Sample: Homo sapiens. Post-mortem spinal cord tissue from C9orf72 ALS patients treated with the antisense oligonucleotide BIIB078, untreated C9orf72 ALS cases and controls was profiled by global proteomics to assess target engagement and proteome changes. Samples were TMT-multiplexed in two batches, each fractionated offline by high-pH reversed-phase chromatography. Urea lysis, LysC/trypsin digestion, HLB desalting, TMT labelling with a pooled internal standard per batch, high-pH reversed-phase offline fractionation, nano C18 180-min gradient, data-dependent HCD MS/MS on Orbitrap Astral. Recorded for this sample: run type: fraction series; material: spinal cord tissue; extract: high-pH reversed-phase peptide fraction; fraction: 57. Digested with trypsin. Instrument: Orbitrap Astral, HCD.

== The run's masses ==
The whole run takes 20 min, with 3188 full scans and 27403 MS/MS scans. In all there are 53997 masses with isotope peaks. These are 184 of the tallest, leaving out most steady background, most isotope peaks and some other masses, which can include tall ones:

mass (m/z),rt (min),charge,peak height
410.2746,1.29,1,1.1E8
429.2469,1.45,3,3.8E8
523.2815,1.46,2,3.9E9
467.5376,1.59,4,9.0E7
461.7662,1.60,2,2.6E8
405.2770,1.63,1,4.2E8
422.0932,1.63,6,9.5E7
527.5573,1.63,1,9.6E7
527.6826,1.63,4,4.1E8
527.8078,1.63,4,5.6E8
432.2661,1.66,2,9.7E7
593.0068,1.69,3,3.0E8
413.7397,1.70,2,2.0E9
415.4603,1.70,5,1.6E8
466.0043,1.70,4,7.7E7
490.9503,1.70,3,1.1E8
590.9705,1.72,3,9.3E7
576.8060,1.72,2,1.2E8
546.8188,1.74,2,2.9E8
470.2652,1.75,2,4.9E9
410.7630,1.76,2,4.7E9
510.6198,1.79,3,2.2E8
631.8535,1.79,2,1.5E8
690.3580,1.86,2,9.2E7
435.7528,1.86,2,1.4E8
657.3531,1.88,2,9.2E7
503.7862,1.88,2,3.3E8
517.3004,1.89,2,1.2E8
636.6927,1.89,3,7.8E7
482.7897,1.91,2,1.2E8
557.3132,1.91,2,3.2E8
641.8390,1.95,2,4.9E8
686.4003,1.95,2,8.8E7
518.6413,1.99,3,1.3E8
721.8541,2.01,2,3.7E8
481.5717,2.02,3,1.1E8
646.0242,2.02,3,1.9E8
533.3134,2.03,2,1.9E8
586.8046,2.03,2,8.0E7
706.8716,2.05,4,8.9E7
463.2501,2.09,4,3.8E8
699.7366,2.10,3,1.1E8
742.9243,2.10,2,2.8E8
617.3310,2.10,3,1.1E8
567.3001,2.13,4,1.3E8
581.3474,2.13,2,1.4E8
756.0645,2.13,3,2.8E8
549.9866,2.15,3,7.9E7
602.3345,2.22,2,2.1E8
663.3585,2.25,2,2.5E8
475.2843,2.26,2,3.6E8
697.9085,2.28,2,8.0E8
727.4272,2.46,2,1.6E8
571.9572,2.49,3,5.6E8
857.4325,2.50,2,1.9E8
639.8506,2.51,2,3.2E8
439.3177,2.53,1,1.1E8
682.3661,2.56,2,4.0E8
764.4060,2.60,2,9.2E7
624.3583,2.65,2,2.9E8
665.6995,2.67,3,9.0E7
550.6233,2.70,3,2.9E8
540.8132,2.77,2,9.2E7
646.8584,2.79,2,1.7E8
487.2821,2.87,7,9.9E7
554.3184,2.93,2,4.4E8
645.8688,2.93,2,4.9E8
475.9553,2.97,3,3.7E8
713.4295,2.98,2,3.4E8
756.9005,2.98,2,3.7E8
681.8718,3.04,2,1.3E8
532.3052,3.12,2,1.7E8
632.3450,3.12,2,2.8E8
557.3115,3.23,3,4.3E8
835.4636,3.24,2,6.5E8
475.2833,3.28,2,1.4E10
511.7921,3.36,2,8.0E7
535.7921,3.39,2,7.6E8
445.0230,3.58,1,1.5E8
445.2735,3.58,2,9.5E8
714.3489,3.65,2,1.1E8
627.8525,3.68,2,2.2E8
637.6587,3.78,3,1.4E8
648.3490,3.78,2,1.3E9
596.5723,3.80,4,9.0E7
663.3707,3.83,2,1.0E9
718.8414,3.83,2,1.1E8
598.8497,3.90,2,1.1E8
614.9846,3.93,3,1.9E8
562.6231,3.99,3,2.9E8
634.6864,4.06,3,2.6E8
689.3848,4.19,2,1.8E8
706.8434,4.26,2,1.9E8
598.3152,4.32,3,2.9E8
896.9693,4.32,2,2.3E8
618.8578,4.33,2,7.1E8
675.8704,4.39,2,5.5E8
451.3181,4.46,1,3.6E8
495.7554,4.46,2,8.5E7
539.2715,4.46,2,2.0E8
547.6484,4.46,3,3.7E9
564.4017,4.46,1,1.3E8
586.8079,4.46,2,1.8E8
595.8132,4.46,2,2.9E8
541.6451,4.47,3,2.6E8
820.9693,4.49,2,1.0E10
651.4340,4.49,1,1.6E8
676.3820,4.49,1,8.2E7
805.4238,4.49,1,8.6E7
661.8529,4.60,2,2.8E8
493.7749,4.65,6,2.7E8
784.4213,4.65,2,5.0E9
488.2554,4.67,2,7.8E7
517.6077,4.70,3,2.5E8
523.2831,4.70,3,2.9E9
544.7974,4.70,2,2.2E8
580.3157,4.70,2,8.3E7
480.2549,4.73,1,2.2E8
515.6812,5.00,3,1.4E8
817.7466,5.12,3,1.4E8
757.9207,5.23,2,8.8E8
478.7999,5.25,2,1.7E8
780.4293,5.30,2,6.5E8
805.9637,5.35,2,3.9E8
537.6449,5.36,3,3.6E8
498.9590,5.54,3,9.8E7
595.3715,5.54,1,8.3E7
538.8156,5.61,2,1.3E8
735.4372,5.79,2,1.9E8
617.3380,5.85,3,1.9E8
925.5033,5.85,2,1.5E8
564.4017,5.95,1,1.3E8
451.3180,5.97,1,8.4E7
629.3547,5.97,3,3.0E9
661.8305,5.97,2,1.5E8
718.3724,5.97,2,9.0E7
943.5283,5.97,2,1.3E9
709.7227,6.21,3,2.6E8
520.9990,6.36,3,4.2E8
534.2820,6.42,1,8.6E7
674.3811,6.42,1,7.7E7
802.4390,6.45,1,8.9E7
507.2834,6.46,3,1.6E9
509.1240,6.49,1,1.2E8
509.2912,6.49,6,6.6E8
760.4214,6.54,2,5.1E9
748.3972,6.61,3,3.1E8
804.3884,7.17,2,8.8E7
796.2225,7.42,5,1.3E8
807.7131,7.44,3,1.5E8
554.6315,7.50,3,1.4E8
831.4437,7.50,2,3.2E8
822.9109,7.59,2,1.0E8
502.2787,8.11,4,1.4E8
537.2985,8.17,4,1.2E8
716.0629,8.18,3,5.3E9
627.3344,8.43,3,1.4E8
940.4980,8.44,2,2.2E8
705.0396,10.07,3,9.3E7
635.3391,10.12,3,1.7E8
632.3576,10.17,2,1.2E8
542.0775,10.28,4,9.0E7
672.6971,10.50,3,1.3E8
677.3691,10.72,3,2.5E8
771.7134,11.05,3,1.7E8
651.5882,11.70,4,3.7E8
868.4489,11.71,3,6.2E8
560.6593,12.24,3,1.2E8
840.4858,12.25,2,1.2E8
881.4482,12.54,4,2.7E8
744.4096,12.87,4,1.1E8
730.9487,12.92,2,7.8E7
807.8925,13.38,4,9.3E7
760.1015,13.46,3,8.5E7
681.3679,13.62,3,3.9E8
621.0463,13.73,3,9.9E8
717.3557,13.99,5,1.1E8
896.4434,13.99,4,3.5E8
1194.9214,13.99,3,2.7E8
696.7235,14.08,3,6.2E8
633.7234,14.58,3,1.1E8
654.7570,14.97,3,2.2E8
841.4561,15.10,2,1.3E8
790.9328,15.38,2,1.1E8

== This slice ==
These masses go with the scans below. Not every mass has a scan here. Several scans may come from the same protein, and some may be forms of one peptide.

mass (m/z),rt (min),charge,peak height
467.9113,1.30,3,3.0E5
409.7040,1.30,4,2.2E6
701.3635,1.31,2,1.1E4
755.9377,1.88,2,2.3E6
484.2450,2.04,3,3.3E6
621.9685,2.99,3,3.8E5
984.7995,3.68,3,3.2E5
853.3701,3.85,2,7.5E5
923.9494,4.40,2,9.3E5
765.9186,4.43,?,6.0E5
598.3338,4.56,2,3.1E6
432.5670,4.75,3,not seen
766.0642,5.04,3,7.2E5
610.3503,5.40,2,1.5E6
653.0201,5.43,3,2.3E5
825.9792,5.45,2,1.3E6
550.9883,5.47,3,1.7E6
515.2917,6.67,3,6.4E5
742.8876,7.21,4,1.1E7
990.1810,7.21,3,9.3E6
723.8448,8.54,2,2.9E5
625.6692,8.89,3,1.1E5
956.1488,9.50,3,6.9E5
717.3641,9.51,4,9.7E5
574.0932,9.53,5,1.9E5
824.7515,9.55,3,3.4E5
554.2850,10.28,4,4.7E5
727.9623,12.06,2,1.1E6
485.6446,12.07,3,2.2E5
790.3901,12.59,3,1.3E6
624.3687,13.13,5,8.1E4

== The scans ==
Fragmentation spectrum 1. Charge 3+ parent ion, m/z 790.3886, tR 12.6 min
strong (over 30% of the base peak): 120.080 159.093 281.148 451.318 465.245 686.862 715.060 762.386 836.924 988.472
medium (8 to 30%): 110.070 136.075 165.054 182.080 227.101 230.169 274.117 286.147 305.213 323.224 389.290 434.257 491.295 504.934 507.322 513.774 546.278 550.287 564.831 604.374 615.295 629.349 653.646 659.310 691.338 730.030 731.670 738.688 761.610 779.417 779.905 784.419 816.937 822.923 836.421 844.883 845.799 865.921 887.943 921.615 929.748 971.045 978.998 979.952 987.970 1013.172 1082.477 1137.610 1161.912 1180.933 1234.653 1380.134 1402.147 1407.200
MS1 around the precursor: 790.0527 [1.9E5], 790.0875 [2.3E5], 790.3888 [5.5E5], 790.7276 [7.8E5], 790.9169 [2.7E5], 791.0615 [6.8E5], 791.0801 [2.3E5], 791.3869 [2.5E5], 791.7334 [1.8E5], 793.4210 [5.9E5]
Call: (+304.21)-EFK(+304.21)DEDWNMGDIVY (very strong)
From: 1,4-alpha-glucan-branching enzyme (GBE1, Q04446)
Assigned peaks: b11++ (988.472) | b6++ (686.862) | b8++ (836.924) | imm. W (159.093) | imm. F (120.080) | y2 (281.148) | b5++ (629.349) | b4++ (564.831) | y1 (182.080) | b7++ (779.905) | b1 (434.257) | b3++ (507.322) | imm. Y (136.075) | b11-NH3++ (979.952) | intact tag (305.213)

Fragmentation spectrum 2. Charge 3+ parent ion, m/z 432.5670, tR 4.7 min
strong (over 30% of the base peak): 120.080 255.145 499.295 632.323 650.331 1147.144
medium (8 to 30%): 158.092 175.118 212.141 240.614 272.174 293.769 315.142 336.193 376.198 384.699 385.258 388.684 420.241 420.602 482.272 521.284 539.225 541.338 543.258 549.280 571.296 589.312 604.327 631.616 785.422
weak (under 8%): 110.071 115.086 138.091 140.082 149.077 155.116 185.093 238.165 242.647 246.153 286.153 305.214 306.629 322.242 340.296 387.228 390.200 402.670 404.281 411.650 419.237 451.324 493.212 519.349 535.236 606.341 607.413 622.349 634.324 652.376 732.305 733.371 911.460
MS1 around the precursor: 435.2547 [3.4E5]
Call: (+304.21)-DETFNLPR (very strong)
From: Guanylate-binding protein 1 (GBP1, P32455)
Assigned peaks: imm. F (120.080) | y4 (499.295) | b3-H2O (632.323) | y2-NH3 (255.145) | b3 (650.331) | b1 (420.241) | y2 (272.174) | y4-NH3 (482.272) | b2 (549.280) | y1-NH3 (158.092) | y3 (385.258) | y1 (175.118) | a2 (521.284) | b5 (911.460) | intact tag (305.214)

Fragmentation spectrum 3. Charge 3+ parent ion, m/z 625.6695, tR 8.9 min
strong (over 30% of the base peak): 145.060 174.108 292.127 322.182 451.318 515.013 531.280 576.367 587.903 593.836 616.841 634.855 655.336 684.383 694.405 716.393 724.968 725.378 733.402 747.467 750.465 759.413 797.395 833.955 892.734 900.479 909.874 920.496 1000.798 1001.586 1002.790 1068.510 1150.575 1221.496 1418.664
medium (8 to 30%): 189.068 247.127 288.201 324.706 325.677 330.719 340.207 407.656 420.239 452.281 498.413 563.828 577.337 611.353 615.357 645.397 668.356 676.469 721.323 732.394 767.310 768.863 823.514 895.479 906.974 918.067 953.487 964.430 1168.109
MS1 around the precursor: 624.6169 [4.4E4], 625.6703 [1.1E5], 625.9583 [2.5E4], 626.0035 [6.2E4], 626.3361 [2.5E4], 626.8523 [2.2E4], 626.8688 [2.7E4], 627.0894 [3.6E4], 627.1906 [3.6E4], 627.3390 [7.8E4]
Call: (+304.21)-DFTGIDDLENK(+304.21) (strong)
From: Replication protein A 70 kDa DNA-binding subunit (RPA1, P27694)
Assigned peaks: b4 (725.378) | y1 (451.318) | y3 (694.405) | b7 (1068.510) | b3 (668.356) | b6 (953.487) | b1 (420.239)

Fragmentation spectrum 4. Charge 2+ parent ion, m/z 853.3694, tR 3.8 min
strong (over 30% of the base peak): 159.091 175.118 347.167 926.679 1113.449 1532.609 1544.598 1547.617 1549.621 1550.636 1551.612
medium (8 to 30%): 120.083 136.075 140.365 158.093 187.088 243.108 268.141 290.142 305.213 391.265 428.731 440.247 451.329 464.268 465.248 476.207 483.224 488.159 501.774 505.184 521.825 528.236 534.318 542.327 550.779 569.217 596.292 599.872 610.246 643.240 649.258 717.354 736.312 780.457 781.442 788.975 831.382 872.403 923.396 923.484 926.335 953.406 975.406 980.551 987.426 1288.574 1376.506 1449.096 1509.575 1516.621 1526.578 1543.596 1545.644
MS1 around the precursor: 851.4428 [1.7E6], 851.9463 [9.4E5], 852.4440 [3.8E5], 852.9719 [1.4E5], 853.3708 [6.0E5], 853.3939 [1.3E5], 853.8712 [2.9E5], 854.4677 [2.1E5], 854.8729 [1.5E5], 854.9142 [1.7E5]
Call: (+304.21)-C(+57.02)QC(+57.02)FSGWEGDR (very strong)
From: Integrin beta-8 (ITGB8, P26012)
Assigned peaks: y1 (175.118) | y9 (1113.449) | y3 (347.167) | imm. W (159.091) | b5 (987.426) | y1-NH3 (158.093) | y2 (290.142) | y8 (953.406) | imm. F (120.083) | intact tag (305.213) | y4 (476.207) | b3-NH3 (736.312) | b1 (465.248)

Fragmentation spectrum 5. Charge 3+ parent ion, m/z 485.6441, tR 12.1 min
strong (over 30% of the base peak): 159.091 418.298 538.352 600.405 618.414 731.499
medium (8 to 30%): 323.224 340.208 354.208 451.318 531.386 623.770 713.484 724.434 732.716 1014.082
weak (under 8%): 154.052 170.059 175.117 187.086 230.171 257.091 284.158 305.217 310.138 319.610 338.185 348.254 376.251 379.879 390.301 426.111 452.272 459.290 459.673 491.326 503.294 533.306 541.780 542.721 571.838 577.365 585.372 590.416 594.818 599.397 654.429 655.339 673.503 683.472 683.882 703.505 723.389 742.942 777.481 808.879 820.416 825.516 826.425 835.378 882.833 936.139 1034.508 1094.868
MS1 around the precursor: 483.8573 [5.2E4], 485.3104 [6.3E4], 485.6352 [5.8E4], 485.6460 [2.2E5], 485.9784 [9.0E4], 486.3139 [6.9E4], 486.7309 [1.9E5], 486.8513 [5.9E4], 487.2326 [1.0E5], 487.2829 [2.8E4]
Call: (+304.21)-IISLWSK(+304.21) (very strong)
From: GRAM domain-containing protein 2B (GRAMD2B, Q96HH9)
Assigned peaks: imm. W (159.091) | y2 (538.352) | b3-H2O (600.405) | b1 (418.298) | b4 (731.499) | b3 (618.414) | b2 (531.386) | y1 (451.318) | y3 (724.434) | b4-H2O (713.484) | y3-NH3++ (354.208) | a1 (390.301) | intact tag (305.217) | a4 (703.505) | a3 (590.416)

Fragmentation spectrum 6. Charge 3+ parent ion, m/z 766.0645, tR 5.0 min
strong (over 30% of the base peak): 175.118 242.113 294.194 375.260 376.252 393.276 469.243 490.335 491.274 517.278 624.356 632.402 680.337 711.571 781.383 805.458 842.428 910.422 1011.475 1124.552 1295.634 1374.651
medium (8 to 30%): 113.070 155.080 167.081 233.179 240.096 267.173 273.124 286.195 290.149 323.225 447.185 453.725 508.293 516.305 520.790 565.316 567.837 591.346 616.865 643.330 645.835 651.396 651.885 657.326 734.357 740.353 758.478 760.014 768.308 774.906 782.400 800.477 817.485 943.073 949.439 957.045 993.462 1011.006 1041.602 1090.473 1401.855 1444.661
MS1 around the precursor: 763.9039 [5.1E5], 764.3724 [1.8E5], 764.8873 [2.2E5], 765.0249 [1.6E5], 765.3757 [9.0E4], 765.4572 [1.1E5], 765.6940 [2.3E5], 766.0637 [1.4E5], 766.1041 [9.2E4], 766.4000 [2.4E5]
Call: (+304.21)-AR(+0.98)VANPSGNLTETYVQDR (strong)
From: Filamin-A (FLNA, P21333)
Assigned peaks: y1 (175.118) | y8 (1011.475) | b3 (632.402) | y7 (910.422) | y6 (781.383) | internal PSGNL (469.243) | y5 (680.337) | y9 (1124.552) | y4 (517.278) | internal PSG (242.113) | y11 (1295.634) | b1 (376.252) | y2-NH3 (273.124) | b5 (817.485) | y2 (290.149) | b8-H2O++ (520.790) | b2-NH3 (516.305) | y13++ (740.353) | y8-H2O (993.462) | b2++ (267.173)

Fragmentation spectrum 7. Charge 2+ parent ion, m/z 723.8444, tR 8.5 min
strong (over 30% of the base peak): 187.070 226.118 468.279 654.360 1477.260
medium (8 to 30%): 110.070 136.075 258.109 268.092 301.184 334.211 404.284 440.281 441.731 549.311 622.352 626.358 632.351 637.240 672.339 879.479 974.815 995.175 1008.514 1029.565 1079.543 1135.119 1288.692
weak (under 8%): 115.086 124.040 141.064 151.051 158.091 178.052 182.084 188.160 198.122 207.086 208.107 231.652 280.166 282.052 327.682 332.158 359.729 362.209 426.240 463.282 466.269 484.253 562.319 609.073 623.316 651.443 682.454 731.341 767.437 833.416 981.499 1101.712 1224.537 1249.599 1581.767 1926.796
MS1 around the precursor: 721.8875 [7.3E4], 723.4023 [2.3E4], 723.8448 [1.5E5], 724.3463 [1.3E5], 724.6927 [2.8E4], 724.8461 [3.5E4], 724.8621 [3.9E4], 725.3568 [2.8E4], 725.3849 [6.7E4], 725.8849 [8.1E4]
Call: (+304.21)-YWPQEAGEY (very strong)
From: Filamin-A (FLNA, P21333)
Assigned peaks: b2 (654.360) | b1 (468.279) | a2 (626.358) | internal EAG (258.109) | imm. Y (136.075) | b5 (1008.514) | a1 (440.281) | b6 (1079.543) | b4 (879.479) | y1 (182.084)

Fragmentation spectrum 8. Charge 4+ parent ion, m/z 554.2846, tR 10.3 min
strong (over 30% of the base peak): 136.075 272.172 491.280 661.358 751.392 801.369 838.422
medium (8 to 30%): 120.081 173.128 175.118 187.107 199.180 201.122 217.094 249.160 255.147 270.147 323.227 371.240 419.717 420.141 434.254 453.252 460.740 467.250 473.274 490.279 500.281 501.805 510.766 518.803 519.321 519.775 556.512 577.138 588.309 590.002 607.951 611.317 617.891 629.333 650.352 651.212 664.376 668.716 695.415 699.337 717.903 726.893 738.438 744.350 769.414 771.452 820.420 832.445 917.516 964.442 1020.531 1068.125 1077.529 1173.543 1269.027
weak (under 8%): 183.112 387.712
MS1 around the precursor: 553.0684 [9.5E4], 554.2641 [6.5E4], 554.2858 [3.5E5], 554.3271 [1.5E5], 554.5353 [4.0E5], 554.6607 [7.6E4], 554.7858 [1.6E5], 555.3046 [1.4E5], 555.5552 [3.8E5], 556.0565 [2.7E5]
Call: (+304.21)-EGPYSISVLYGDEEVPR (very strong)
From: Filamin-A (FLNA, P21333)
Assigned peaks: imm. Y (136.075) | b2 (491.280) | y7 (801.369) | b5 (838.422) | b4 (751.392) | y2 (272.172) | y3 (371.240) | y8 (964.442) | y4 (500.281) | b5-H2O (820.420) | y2-NH3 (255.147) | y5 (629.333) | internal SI-CO (173.128) | b1 (434.254) | y5-H2O (611.317) | y6 (744.350) | y1 (175.118) | internal SV (187.107) | internal SI (201.122) | b2-H2O (473.274) | b7-H2O (1020.531) | y9 (1077.529) | internal SI-H2O (183.112)

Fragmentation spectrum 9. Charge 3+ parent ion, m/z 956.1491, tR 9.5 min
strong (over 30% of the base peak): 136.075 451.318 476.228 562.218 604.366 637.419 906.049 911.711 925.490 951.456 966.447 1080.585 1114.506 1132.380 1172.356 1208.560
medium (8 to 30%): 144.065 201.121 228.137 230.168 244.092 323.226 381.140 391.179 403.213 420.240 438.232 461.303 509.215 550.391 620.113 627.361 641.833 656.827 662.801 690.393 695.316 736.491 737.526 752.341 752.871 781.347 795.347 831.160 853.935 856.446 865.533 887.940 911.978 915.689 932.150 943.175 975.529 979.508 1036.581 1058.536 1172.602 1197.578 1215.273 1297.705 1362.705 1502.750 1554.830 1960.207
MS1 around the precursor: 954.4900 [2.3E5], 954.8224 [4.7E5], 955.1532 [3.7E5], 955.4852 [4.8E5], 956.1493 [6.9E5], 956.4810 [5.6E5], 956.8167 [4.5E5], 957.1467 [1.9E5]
Call: (+304.21)-DGSC(+57.02)GVAYVVQEPGDYEVSVK(+304.21) (very strong)
From: Filamin-A (FLNA, P21333)
Assigned peaks: imm. Y (136.075) | y1 (451.318) | b8 (1114.506) | y3 (637.419) | internal PGDYE (562.218) | b7 (951.456) | b5 (781.347) | y5 (865.533) | y9 (1297.705) | y4 (736.491) | y2 (550.391) | internal GVA (228.137) | b1 (420.240)

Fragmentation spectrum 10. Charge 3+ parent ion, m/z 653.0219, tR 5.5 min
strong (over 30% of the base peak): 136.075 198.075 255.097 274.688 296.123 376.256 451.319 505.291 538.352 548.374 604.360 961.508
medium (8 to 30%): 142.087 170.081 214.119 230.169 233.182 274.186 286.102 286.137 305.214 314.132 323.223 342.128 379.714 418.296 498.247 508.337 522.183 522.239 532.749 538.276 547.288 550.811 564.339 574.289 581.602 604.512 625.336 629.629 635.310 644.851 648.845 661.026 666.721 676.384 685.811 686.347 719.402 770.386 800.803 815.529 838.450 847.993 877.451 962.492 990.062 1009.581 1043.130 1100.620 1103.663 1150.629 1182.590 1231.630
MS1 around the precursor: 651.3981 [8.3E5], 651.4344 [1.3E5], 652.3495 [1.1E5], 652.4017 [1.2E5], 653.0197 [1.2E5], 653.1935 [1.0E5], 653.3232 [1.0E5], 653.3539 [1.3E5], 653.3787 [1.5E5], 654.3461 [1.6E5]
Call: (+304.21)-EELSPTFWDPK(+304.21) (strong)
From: Piwi-like protein 2 (PIWIL2, Q8TC59)
Assigned peaks: y1 (451.319) | y2 (548.374) | y2++ (274.688) | b6 (961.508) | intact tag (305.214) | b3 (676.384)

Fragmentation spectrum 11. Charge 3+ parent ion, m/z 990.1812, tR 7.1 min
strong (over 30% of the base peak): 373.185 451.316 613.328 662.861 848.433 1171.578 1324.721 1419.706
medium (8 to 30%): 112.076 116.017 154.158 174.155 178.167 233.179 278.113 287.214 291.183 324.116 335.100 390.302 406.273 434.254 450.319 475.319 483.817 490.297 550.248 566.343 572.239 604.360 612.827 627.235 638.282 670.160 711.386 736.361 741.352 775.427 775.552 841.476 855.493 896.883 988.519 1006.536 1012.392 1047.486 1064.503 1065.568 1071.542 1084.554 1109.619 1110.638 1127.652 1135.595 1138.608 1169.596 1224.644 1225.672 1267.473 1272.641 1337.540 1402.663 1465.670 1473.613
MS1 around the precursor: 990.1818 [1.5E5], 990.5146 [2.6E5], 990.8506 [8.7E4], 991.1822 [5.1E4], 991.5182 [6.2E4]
Call: (+304.21)-EK(+304.21)EDDVPQFTSAGENFDK(+304.21) (very strong)
From: Cytosol aminopeptidase (LAP3, P28838)
Assigned peaks: b5++ (613.328) | b6++ (662.861) | y1 (451.316) | y10 (1419.706) | internal PQF (373.185) | b6 (1324.721) | y8 (1171.578) | b5 (1225.672) | y7 (1084.554) | b7++ (711.386) | b4 (1110.638) | b1 (434.254) | b8++ (775.427) | b14++ (1071.542) | y10-NH3 (1402.663) | y9 (1272.641) | y2 (566.343)

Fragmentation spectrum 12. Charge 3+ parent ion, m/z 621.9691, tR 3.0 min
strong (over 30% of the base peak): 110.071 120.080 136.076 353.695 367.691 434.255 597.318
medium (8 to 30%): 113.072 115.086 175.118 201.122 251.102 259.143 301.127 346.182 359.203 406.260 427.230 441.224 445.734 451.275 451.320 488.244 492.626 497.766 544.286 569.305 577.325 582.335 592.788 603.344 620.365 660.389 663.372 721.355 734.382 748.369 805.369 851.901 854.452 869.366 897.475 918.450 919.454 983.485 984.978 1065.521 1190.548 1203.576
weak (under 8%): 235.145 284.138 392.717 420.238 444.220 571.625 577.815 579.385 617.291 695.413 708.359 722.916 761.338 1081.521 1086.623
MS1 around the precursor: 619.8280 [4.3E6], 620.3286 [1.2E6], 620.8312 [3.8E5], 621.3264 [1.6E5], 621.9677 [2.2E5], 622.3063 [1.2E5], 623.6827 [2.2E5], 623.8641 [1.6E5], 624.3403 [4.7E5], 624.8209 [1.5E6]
Call: (+304.21)-EYHFISTEEM(+15.99)TR via the M+1 peak (strong)
From: 55 kDa erythrocyte membrane protein (MPP1, Q00013)
Assigned peaks: imm. H (110.071) | b2 (597.318) | b3++ (367.691) | b1 (434.255) | imm. Y (136.076) | imm. F (120.080) | y7-CH4SO (805.369) | y8-CH4SO 13C (919.454) | b4++ (441.224) | b3 (734.382) | y8-CH4SO (918.450) | y3-CH4SO (359.203) | y1 (175.118) | y9-CH4SO (1065.521) | y2-NH3 (259.143) | y4-CH4SO (488.244) | a1 (406.260) | internal IS (201.122) | internal YH (301.127) | b5++ (497.766) | y7 (869.366)

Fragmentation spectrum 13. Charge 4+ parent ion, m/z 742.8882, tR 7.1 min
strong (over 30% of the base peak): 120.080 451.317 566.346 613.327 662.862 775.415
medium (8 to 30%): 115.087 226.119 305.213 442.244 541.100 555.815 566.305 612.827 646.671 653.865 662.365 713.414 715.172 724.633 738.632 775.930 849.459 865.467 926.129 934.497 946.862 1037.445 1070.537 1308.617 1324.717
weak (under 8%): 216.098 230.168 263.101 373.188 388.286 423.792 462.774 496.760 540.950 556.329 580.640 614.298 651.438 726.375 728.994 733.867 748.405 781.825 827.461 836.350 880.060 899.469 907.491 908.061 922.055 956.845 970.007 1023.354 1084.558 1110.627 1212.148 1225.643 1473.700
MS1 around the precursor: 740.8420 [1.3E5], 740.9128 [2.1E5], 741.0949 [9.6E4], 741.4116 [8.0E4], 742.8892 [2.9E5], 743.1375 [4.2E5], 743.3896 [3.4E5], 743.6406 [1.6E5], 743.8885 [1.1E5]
The same neutral mass as scan 11, at another charge and at about the same time. Shared peaks include scan 11's b4, b5++, b6, b6++, b8++, y1, y2 and y7.
Call: (+304.21)-EK(+304.21)EDDVPQFTSAGENFDK(+304.21) (very strong)
From: Cytosol aminopeptidase (LAP3, P28838)
Assigned peaks: b6++ (662.862) | b8++ (775.415) | imm. F (120.080) | b5++ (613.327) | y1 (451.317) | y2 (566.346) | intact tag (305.213) | internal PQ (226.119) | b6 (1324.717) | p-NH3++++ (738.632) | y3 (713.414) | b6-H2O++ (653.865) | b4++ (555.815) | b11-NH3++ (934.497) | internal PQF (373.188) | y4 (827.461) | b10++ (899.469) | b4 (1110.627) | b12-NH3++ (970.007) | y7 (1084.558) | internal FD (263.101) | b5 (1225.643) | internal SAG (216.098)

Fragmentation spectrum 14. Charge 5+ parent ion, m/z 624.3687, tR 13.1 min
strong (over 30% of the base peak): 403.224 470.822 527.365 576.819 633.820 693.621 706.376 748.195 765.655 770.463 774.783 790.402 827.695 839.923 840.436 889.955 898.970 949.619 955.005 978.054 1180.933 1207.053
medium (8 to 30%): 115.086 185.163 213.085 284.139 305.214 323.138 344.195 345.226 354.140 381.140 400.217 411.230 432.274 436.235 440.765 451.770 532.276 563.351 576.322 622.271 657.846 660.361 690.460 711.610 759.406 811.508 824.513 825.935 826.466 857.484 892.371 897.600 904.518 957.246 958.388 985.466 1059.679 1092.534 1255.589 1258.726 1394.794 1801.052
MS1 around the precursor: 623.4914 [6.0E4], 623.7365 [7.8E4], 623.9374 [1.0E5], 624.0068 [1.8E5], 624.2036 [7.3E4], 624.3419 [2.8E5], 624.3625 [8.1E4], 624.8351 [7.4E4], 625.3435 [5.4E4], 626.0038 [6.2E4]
Call: (+304.21)-TFYGLHQDFPSVVLVGLGK(+304.21)K(+304.21) (strong)
From: Cytosol aminopeptidase (LAP3, P28838)
Assigned peaks: b8++ (633.820) | y4++ (527.365) | y3++ (470.822) | b14++ (955.005) | b12-H2O++ (839.923) | b13-NH3++ (889.955) | intact tag (305.214)

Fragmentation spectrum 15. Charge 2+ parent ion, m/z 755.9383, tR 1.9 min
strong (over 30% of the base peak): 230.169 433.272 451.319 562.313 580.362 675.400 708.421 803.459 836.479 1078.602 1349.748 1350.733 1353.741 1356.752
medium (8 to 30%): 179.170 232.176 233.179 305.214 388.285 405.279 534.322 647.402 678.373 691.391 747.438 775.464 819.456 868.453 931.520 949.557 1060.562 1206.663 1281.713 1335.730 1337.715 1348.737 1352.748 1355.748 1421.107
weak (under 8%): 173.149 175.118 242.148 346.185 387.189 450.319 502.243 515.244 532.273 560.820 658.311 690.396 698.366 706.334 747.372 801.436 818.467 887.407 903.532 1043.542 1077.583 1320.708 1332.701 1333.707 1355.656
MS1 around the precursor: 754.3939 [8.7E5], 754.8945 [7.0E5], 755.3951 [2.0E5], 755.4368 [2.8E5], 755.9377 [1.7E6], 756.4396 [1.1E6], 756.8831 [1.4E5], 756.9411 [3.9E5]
Call: (+304.21)-QEIQQEK(+304.21) (moderate); or (+304.21)-QELQQEK(+304.21) (very weak)
Mass alone cannot separate the I and L versions.
From: Dystonin (DST, Q03001) (or a close relative)
Assigned peaks (top candidate): b2 (562.313) | b1 (433.272) | b4 (803.459) | b3 (675.400) | y1 (451.319) | y2 (580.362) | y6 (1078.602) | y3 (708.421) | y4 (836.479) | intact tag (305.214) | y5 (949.557) | b6 (1060.562) | a3 (647.402) | b5 (931.520) | a1 (405.279) | a2 (534.322) | y4-NH3 (819.456) | y3-NH3 (691.391) | a4 (775.464) | b6-NH3 (1043.542) | y4-H2O (818.467) | internal IQ (242.148)

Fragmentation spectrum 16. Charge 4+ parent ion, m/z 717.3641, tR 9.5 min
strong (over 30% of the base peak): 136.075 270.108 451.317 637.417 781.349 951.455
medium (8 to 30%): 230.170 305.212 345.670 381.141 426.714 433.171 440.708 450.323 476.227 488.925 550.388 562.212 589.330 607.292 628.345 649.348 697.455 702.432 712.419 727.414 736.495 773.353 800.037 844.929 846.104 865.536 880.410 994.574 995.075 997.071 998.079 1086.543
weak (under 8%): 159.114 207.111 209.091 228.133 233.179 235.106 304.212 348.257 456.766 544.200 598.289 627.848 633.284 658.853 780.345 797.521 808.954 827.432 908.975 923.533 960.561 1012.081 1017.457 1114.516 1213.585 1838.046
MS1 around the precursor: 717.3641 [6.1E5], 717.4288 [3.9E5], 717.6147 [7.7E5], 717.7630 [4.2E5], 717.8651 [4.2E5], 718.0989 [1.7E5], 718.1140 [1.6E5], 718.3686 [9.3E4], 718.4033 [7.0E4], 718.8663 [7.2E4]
The same neutral mass as scan 9, at another charge and at about the same time. Shared peaks include scan 9's b5, b7, b8, y1, y2, y3, y4 and y5.
Call: (+304.21)-DGSC(+57.02)GVAYVVQEPGDYEVSVK(+304.21) (very strong)
From: Filamin-A (FLNA, P21333)
Assigned peaks: y1 (451.317) | b5 (781.349) | b7 (951.455) | imm. Y (136.075) | y3 (637.417) | internal PGD (270.108) | y4 (736.495) | internal PGDYE (562.212) | b6 (880.410) | y2 (550.388) | intact tag (305.212) | internal PGDY (433.171) | y5 (865.536) | y9++ (649.348) | internal AY-CO (207.111) | b8 (1114.516) | y12++ (827.432) | b9 (1213.585) | internal AY (235.106) | internal VQ (228.133)

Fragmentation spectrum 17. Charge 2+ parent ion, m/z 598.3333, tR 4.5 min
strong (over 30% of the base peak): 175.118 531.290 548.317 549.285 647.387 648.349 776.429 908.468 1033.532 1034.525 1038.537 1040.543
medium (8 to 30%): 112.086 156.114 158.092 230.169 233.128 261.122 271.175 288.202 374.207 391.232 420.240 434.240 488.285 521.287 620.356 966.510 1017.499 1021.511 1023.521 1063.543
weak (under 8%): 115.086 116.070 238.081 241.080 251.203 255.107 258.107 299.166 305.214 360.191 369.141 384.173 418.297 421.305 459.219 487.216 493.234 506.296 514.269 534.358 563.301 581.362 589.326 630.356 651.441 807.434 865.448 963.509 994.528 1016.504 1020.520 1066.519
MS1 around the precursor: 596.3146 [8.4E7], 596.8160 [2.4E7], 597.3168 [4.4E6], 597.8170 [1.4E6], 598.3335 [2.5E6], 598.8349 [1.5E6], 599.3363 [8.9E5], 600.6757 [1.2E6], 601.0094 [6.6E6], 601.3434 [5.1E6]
Call: (+304.21)-DEVPYLR (very strong)
From: Cytosol aminopeptidase (LAP3, P28838)
Assigned peaks: y6 (776.429) | y1 (175.118) | b3 (648.349) | y4 (548.317) | y5 (647.387) | b2 (549.285) | y4-NH3 (531.290) | b5 (908.468) | b1 (420.240) | internal PY (261.122) | y2-NH3 (271.175) | internal PY-CO (233.128) | internal PYL (374.207) | a3 (620.356) | y2 (288.202) | y1-NH3 (158.092) | a2 (521.287) | imm. R-NH3 (112.086) | y3-NH3 (434.240) | intact tag (305.214) | p-H2O++ (589.326) | y5-NH3 (630.356) | internal VPY (360.191)

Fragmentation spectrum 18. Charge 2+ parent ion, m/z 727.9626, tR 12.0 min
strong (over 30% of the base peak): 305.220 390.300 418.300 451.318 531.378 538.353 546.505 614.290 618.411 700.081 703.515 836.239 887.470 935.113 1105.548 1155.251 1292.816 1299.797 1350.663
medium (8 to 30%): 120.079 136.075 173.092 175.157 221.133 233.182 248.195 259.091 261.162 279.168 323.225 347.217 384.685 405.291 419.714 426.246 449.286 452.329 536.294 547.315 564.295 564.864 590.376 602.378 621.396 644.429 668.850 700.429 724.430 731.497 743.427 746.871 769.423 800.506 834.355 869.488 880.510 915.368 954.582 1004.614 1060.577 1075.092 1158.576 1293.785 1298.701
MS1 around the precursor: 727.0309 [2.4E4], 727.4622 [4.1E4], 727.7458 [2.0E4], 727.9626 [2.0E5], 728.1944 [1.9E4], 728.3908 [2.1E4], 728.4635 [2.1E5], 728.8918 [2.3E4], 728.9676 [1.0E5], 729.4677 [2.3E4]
Same neutral mass as scan 5, in a different charge state and at about the same time. Recurring here: scan 5's b1, b2, b3, b4, y1, y2 and y3.
Call: (+304.21)-IISLWSK(+304.21) (very strong)
From: GRAM domain-containing protein 2B (GRAMD2B, Q96HH9)
Assigned peaks: b1 (418.300) | y2 (538.353) | b2 (531.378) | y1 (451.318) | b3 (618.411) | a1 (390.300) | y3 (724.430) | b4 (731.497) | b6 (1004.614)

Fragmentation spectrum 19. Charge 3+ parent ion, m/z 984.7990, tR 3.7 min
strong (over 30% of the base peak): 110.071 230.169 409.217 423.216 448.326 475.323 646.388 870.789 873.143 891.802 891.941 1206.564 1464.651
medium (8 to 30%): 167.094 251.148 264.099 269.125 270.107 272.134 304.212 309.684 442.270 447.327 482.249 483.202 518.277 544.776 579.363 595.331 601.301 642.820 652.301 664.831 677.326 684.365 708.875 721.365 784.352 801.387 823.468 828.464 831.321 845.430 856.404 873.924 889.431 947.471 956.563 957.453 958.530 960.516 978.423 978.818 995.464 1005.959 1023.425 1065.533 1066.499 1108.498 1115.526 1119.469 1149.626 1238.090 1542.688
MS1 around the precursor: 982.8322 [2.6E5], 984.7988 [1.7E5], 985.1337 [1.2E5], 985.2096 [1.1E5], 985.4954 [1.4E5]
Call: (+304.21)-SVC(+57.02)GHLENTSVGNSPNPSSAENSFR via the M+1 peak (very weak)
From: GRAM domain-containing protein 2B (GRAMD2B, Q96HH9), if the peptide is right
Assigned peaks: b5++ (423.216) | y3 (409.217) | imm. H (110.071) | b21-NH3++ (1206.564) | y10 (1108.498) | b9-H2O++ (642.820) | b8++ (601.301) | b5 (845.430) | b14++ (873.924) | y5 (652.301)

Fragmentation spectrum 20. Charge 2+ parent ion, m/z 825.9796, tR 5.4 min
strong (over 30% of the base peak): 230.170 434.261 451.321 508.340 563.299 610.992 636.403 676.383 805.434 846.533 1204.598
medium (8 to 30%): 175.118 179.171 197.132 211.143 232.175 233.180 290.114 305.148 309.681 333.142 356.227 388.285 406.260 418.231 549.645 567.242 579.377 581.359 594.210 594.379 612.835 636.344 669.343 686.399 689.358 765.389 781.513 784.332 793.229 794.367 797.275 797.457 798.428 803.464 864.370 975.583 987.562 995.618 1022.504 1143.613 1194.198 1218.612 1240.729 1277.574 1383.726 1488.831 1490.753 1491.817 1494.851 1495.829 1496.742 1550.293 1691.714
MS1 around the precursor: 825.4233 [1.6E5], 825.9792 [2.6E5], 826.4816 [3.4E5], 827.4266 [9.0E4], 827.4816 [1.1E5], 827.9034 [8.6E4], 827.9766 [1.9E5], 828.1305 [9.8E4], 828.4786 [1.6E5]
Call: (+304.21)-EEIEPLQGK(+304.21) (very strong)
From: Dystonin (DST, Q03001)
Assigned peaks: y5 (846.533) | b4 (805.434) | y2 (508.340) | b3 (676.383) | b2 (563.299) | b1 (434.261) | y3 (636.403) | y1 (451.321) | a1 (406.260) | y6 (975.583) | b7 (1143.613)

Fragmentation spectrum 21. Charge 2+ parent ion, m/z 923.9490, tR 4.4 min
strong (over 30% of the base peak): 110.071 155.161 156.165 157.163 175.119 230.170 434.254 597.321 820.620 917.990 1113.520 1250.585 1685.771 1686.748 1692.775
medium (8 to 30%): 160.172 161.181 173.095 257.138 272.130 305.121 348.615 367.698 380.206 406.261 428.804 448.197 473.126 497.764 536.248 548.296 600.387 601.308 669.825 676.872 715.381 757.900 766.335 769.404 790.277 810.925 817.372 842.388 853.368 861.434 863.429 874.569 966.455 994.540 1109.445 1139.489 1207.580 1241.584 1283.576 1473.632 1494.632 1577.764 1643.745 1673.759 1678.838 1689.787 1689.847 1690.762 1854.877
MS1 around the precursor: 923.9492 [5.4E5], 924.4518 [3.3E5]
Call: (+304.21)-EYHFISTEEMTR (very strong)
From: 55 kDa erythrocyte membrane protein (MPP1, Q00013)
Assigned peaks: b1 (434.254) | y1 (175.119) | y10 (1250.585) | y9 (1113.520) | imm. H (110.071) | b2 (597.321) | y8 (966.455) | a1 (406.261) | internal YHF (448.197) | y6 (766.335) | y7 (853.368) | b5 (994.540) | b4-H2O (863.429) | y4 (536.248)

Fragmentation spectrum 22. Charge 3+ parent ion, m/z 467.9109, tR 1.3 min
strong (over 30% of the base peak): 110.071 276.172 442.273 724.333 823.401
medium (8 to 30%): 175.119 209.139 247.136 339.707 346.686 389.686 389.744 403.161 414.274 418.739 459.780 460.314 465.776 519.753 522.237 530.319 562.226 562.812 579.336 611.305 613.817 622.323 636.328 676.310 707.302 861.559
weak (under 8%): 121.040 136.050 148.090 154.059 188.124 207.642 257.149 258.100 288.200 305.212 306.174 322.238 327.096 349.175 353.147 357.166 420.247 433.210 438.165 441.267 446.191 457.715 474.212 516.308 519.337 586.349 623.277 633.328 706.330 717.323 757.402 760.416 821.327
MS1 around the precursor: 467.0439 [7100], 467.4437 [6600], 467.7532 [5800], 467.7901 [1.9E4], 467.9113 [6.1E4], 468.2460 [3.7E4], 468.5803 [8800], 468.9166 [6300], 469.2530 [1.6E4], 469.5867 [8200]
Call: (+304.21)-HHVTTMSER (very strong)
From: Dystonin (DST, Q03001)
Assigned peaks: imm. H (110.071) | b1 (442.273) | y6 (724.333) | y7 (823.401) | a1 (414.274) | y1 (175.119) | y6-NH3 (707.302) | y4 (522.237) | b2 (579.336) | b3++ (339.707) | y5 (623.277) | internal VTTM (433.210) | y6-H2O (706.330)

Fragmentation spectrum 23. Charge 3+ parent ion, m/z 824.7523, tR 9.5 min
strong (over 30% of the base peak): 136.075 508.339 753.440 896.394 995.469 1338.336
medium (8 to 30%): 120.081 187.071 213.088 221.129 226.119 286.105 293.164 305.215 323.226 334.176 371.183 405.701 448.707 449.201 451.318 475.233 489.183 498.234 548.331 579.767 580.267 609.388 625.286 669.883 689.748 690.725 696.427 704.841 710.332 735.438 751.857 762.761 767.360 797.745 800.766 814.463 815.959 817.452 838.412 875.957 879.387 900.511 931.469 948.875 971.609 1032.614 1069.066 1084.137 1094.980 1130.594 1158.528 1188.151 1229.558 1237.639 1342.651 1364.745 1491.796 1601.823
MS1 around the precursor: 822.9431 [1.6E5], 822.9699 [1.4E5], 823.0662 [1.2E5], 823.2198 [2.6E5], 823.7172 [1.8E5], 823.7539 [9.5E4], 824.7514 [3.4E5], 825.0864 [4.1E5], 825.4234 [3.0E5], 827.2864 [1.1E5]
Call: (+304.21)-M(+15.99)EEGEVYAIETFGSTGK(+304.21) (very strong)
From: Methionine aminopeptidase 2 (METAP2, P50579)
Assigned peaks: b5 (896.394) | imm. Y (136.075) | b6 (995.469) | y2 (508.339) | y5 (753.440) | imm. F (120.081) | b8 (1229.558) | y6 (900.511) | y3 (609.388) | y1 (451.318) | b6-CH4SO (931.469) | y4 (696.427) | b3 (710.332) | b7 (1158.528) | y8 (1130.594) | y5-H2O (735.438) | internal EG (187.071) | internal GEVY (449.201) | b4 (767.360) | internal VYA (334.176) | intact tag (305.215) | b9 (1342.651)

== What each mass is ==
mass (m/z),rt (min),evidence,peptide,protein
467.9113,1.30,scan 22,(+304.21)-HHVTTMSER,DST
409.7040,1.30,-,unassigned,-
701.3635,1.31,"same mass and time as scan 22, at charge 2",(+304.21)-HHVTTMSER,DST
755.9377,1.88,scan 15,(+304.21)-QEIQQEK(+304.21) (I or L uncertain),DST (or a close relative)
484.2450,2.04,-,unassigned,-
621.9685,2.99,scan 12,(+304.21)-EYHFISTEEM(+15.99)TR via the M+1 peak,MPP1
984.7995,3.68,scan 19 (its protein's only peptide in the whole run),(+304.21)-SVC(+57.02)GHLENTSVGNSPNPSSAENSFR via the M+1 peak (only a guess),"GRAMD2B, if the peptide is right (rests on one peptide)"
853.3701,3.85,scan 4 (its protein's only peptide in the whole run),(+304.21)-C(+57.02)QC(+57.02)FSGWEGDR,ITGB8 (rests on one peptide)
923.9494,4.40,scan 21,(+304.21)-EYHFISTEEMTR,MPP1
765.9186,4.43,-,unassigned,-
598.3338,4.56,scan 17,(+304.21)-DEVPYLR,LAP3
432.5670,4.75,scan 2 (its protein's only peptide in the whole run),(+304.21)-DETFNLPR,GBP1 (rests on one peptide)
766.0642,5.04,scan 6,(+304.21)-AR(+0.98)VANPSGNLTETYVQDR,FLNA
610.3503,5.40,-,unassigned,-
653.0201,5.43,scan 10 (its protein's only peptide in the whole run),(+304.21)-EELSPTFWDPK(+304.21),PIWIL2 (rests on one peptide)
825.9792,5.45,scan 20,(+304.21)-EEIEPLQGK(+304.21),DST
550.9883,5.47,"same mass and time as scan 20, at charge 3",(+304.21)-EEIEPLQGK(+304.21),DST
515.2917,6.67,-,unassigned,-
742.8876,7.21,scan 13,(+304.21)-EK(+304.21)EDDVPQFTSAGENFDK(+304.21),LAP3
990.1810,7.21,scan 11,(+304.21)-EK(+304.21)EDDVPQFTSAGENFDK(+304.21),LAP3
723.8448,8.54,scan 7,(+304.21)-YWPQEAGEY,FLNA
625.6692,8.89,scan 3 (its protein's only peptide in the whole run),(+304.21)-DFTGIDDLENK(+304.21),RPA1 (rests on one peptide)
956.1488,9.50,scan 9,(+304.21)-DGSC(+57.02)GVAYVVQEPGDYEVSVK(+304.21),FLNA
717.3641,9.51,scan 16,(+304.21)-DGSC(+57.02)GVAYVVQEPGDYEVSVK(+304.21),FLNA
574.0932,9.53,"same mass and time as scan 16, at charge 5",(+304.21)-DGSC(+57.02)GVAYVVQEPGDYEVSVK(+304.21),FLNA
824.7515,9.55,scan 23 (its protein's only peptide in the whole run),(+304.21)-M(+15.99)EEGEVYAIETFGSTGK(+304.21),METAP2 (rests on one peptide)
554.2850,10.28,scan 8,(+304.21)-EGPYSISVLYGDEEVPR,FLNA
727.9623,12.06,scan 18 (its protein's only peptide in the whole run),(+304.21)-IISLWSK(+304.21),GRAMD2B (rests on one peptide)
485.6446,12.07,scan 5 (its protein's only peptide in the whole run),(+304.21)-IISLWSK(+304.21),GRAMD2B (rests on one peptide)
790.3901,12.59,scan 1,(+304.21)-EFK(+304.21)DEDWNMGDIVY,GBE1
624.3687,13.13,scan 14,(+304.21)-TFYGLHQDFPSVVLVGLGK(+304.21)K(+304.21),LAP3

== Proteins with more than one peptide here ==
- Scans 6, 7, 8, 9 and 16: 4 peptides of Filamin-A (FLNA, P21333). These scans cover residues 635-643, 1295-1312, 1516-1532 and 2290-2310 of its 2647 residues.
- Scans 11, 13, 14 and 17: 3 peptides of Cytosol aminopeptidase (LAP3, P28838). These scans cover residues 44-61, 85-104 and 490-496 of its 519 residues.
- Scans 15, 20 and 22: 3 peptides of Dystonin (DST, Q03001). These scans cover residues 289-297, 4784-4790 and 5330-5338 of its 7570 residues. 1 of the peptides could also come from a close relative.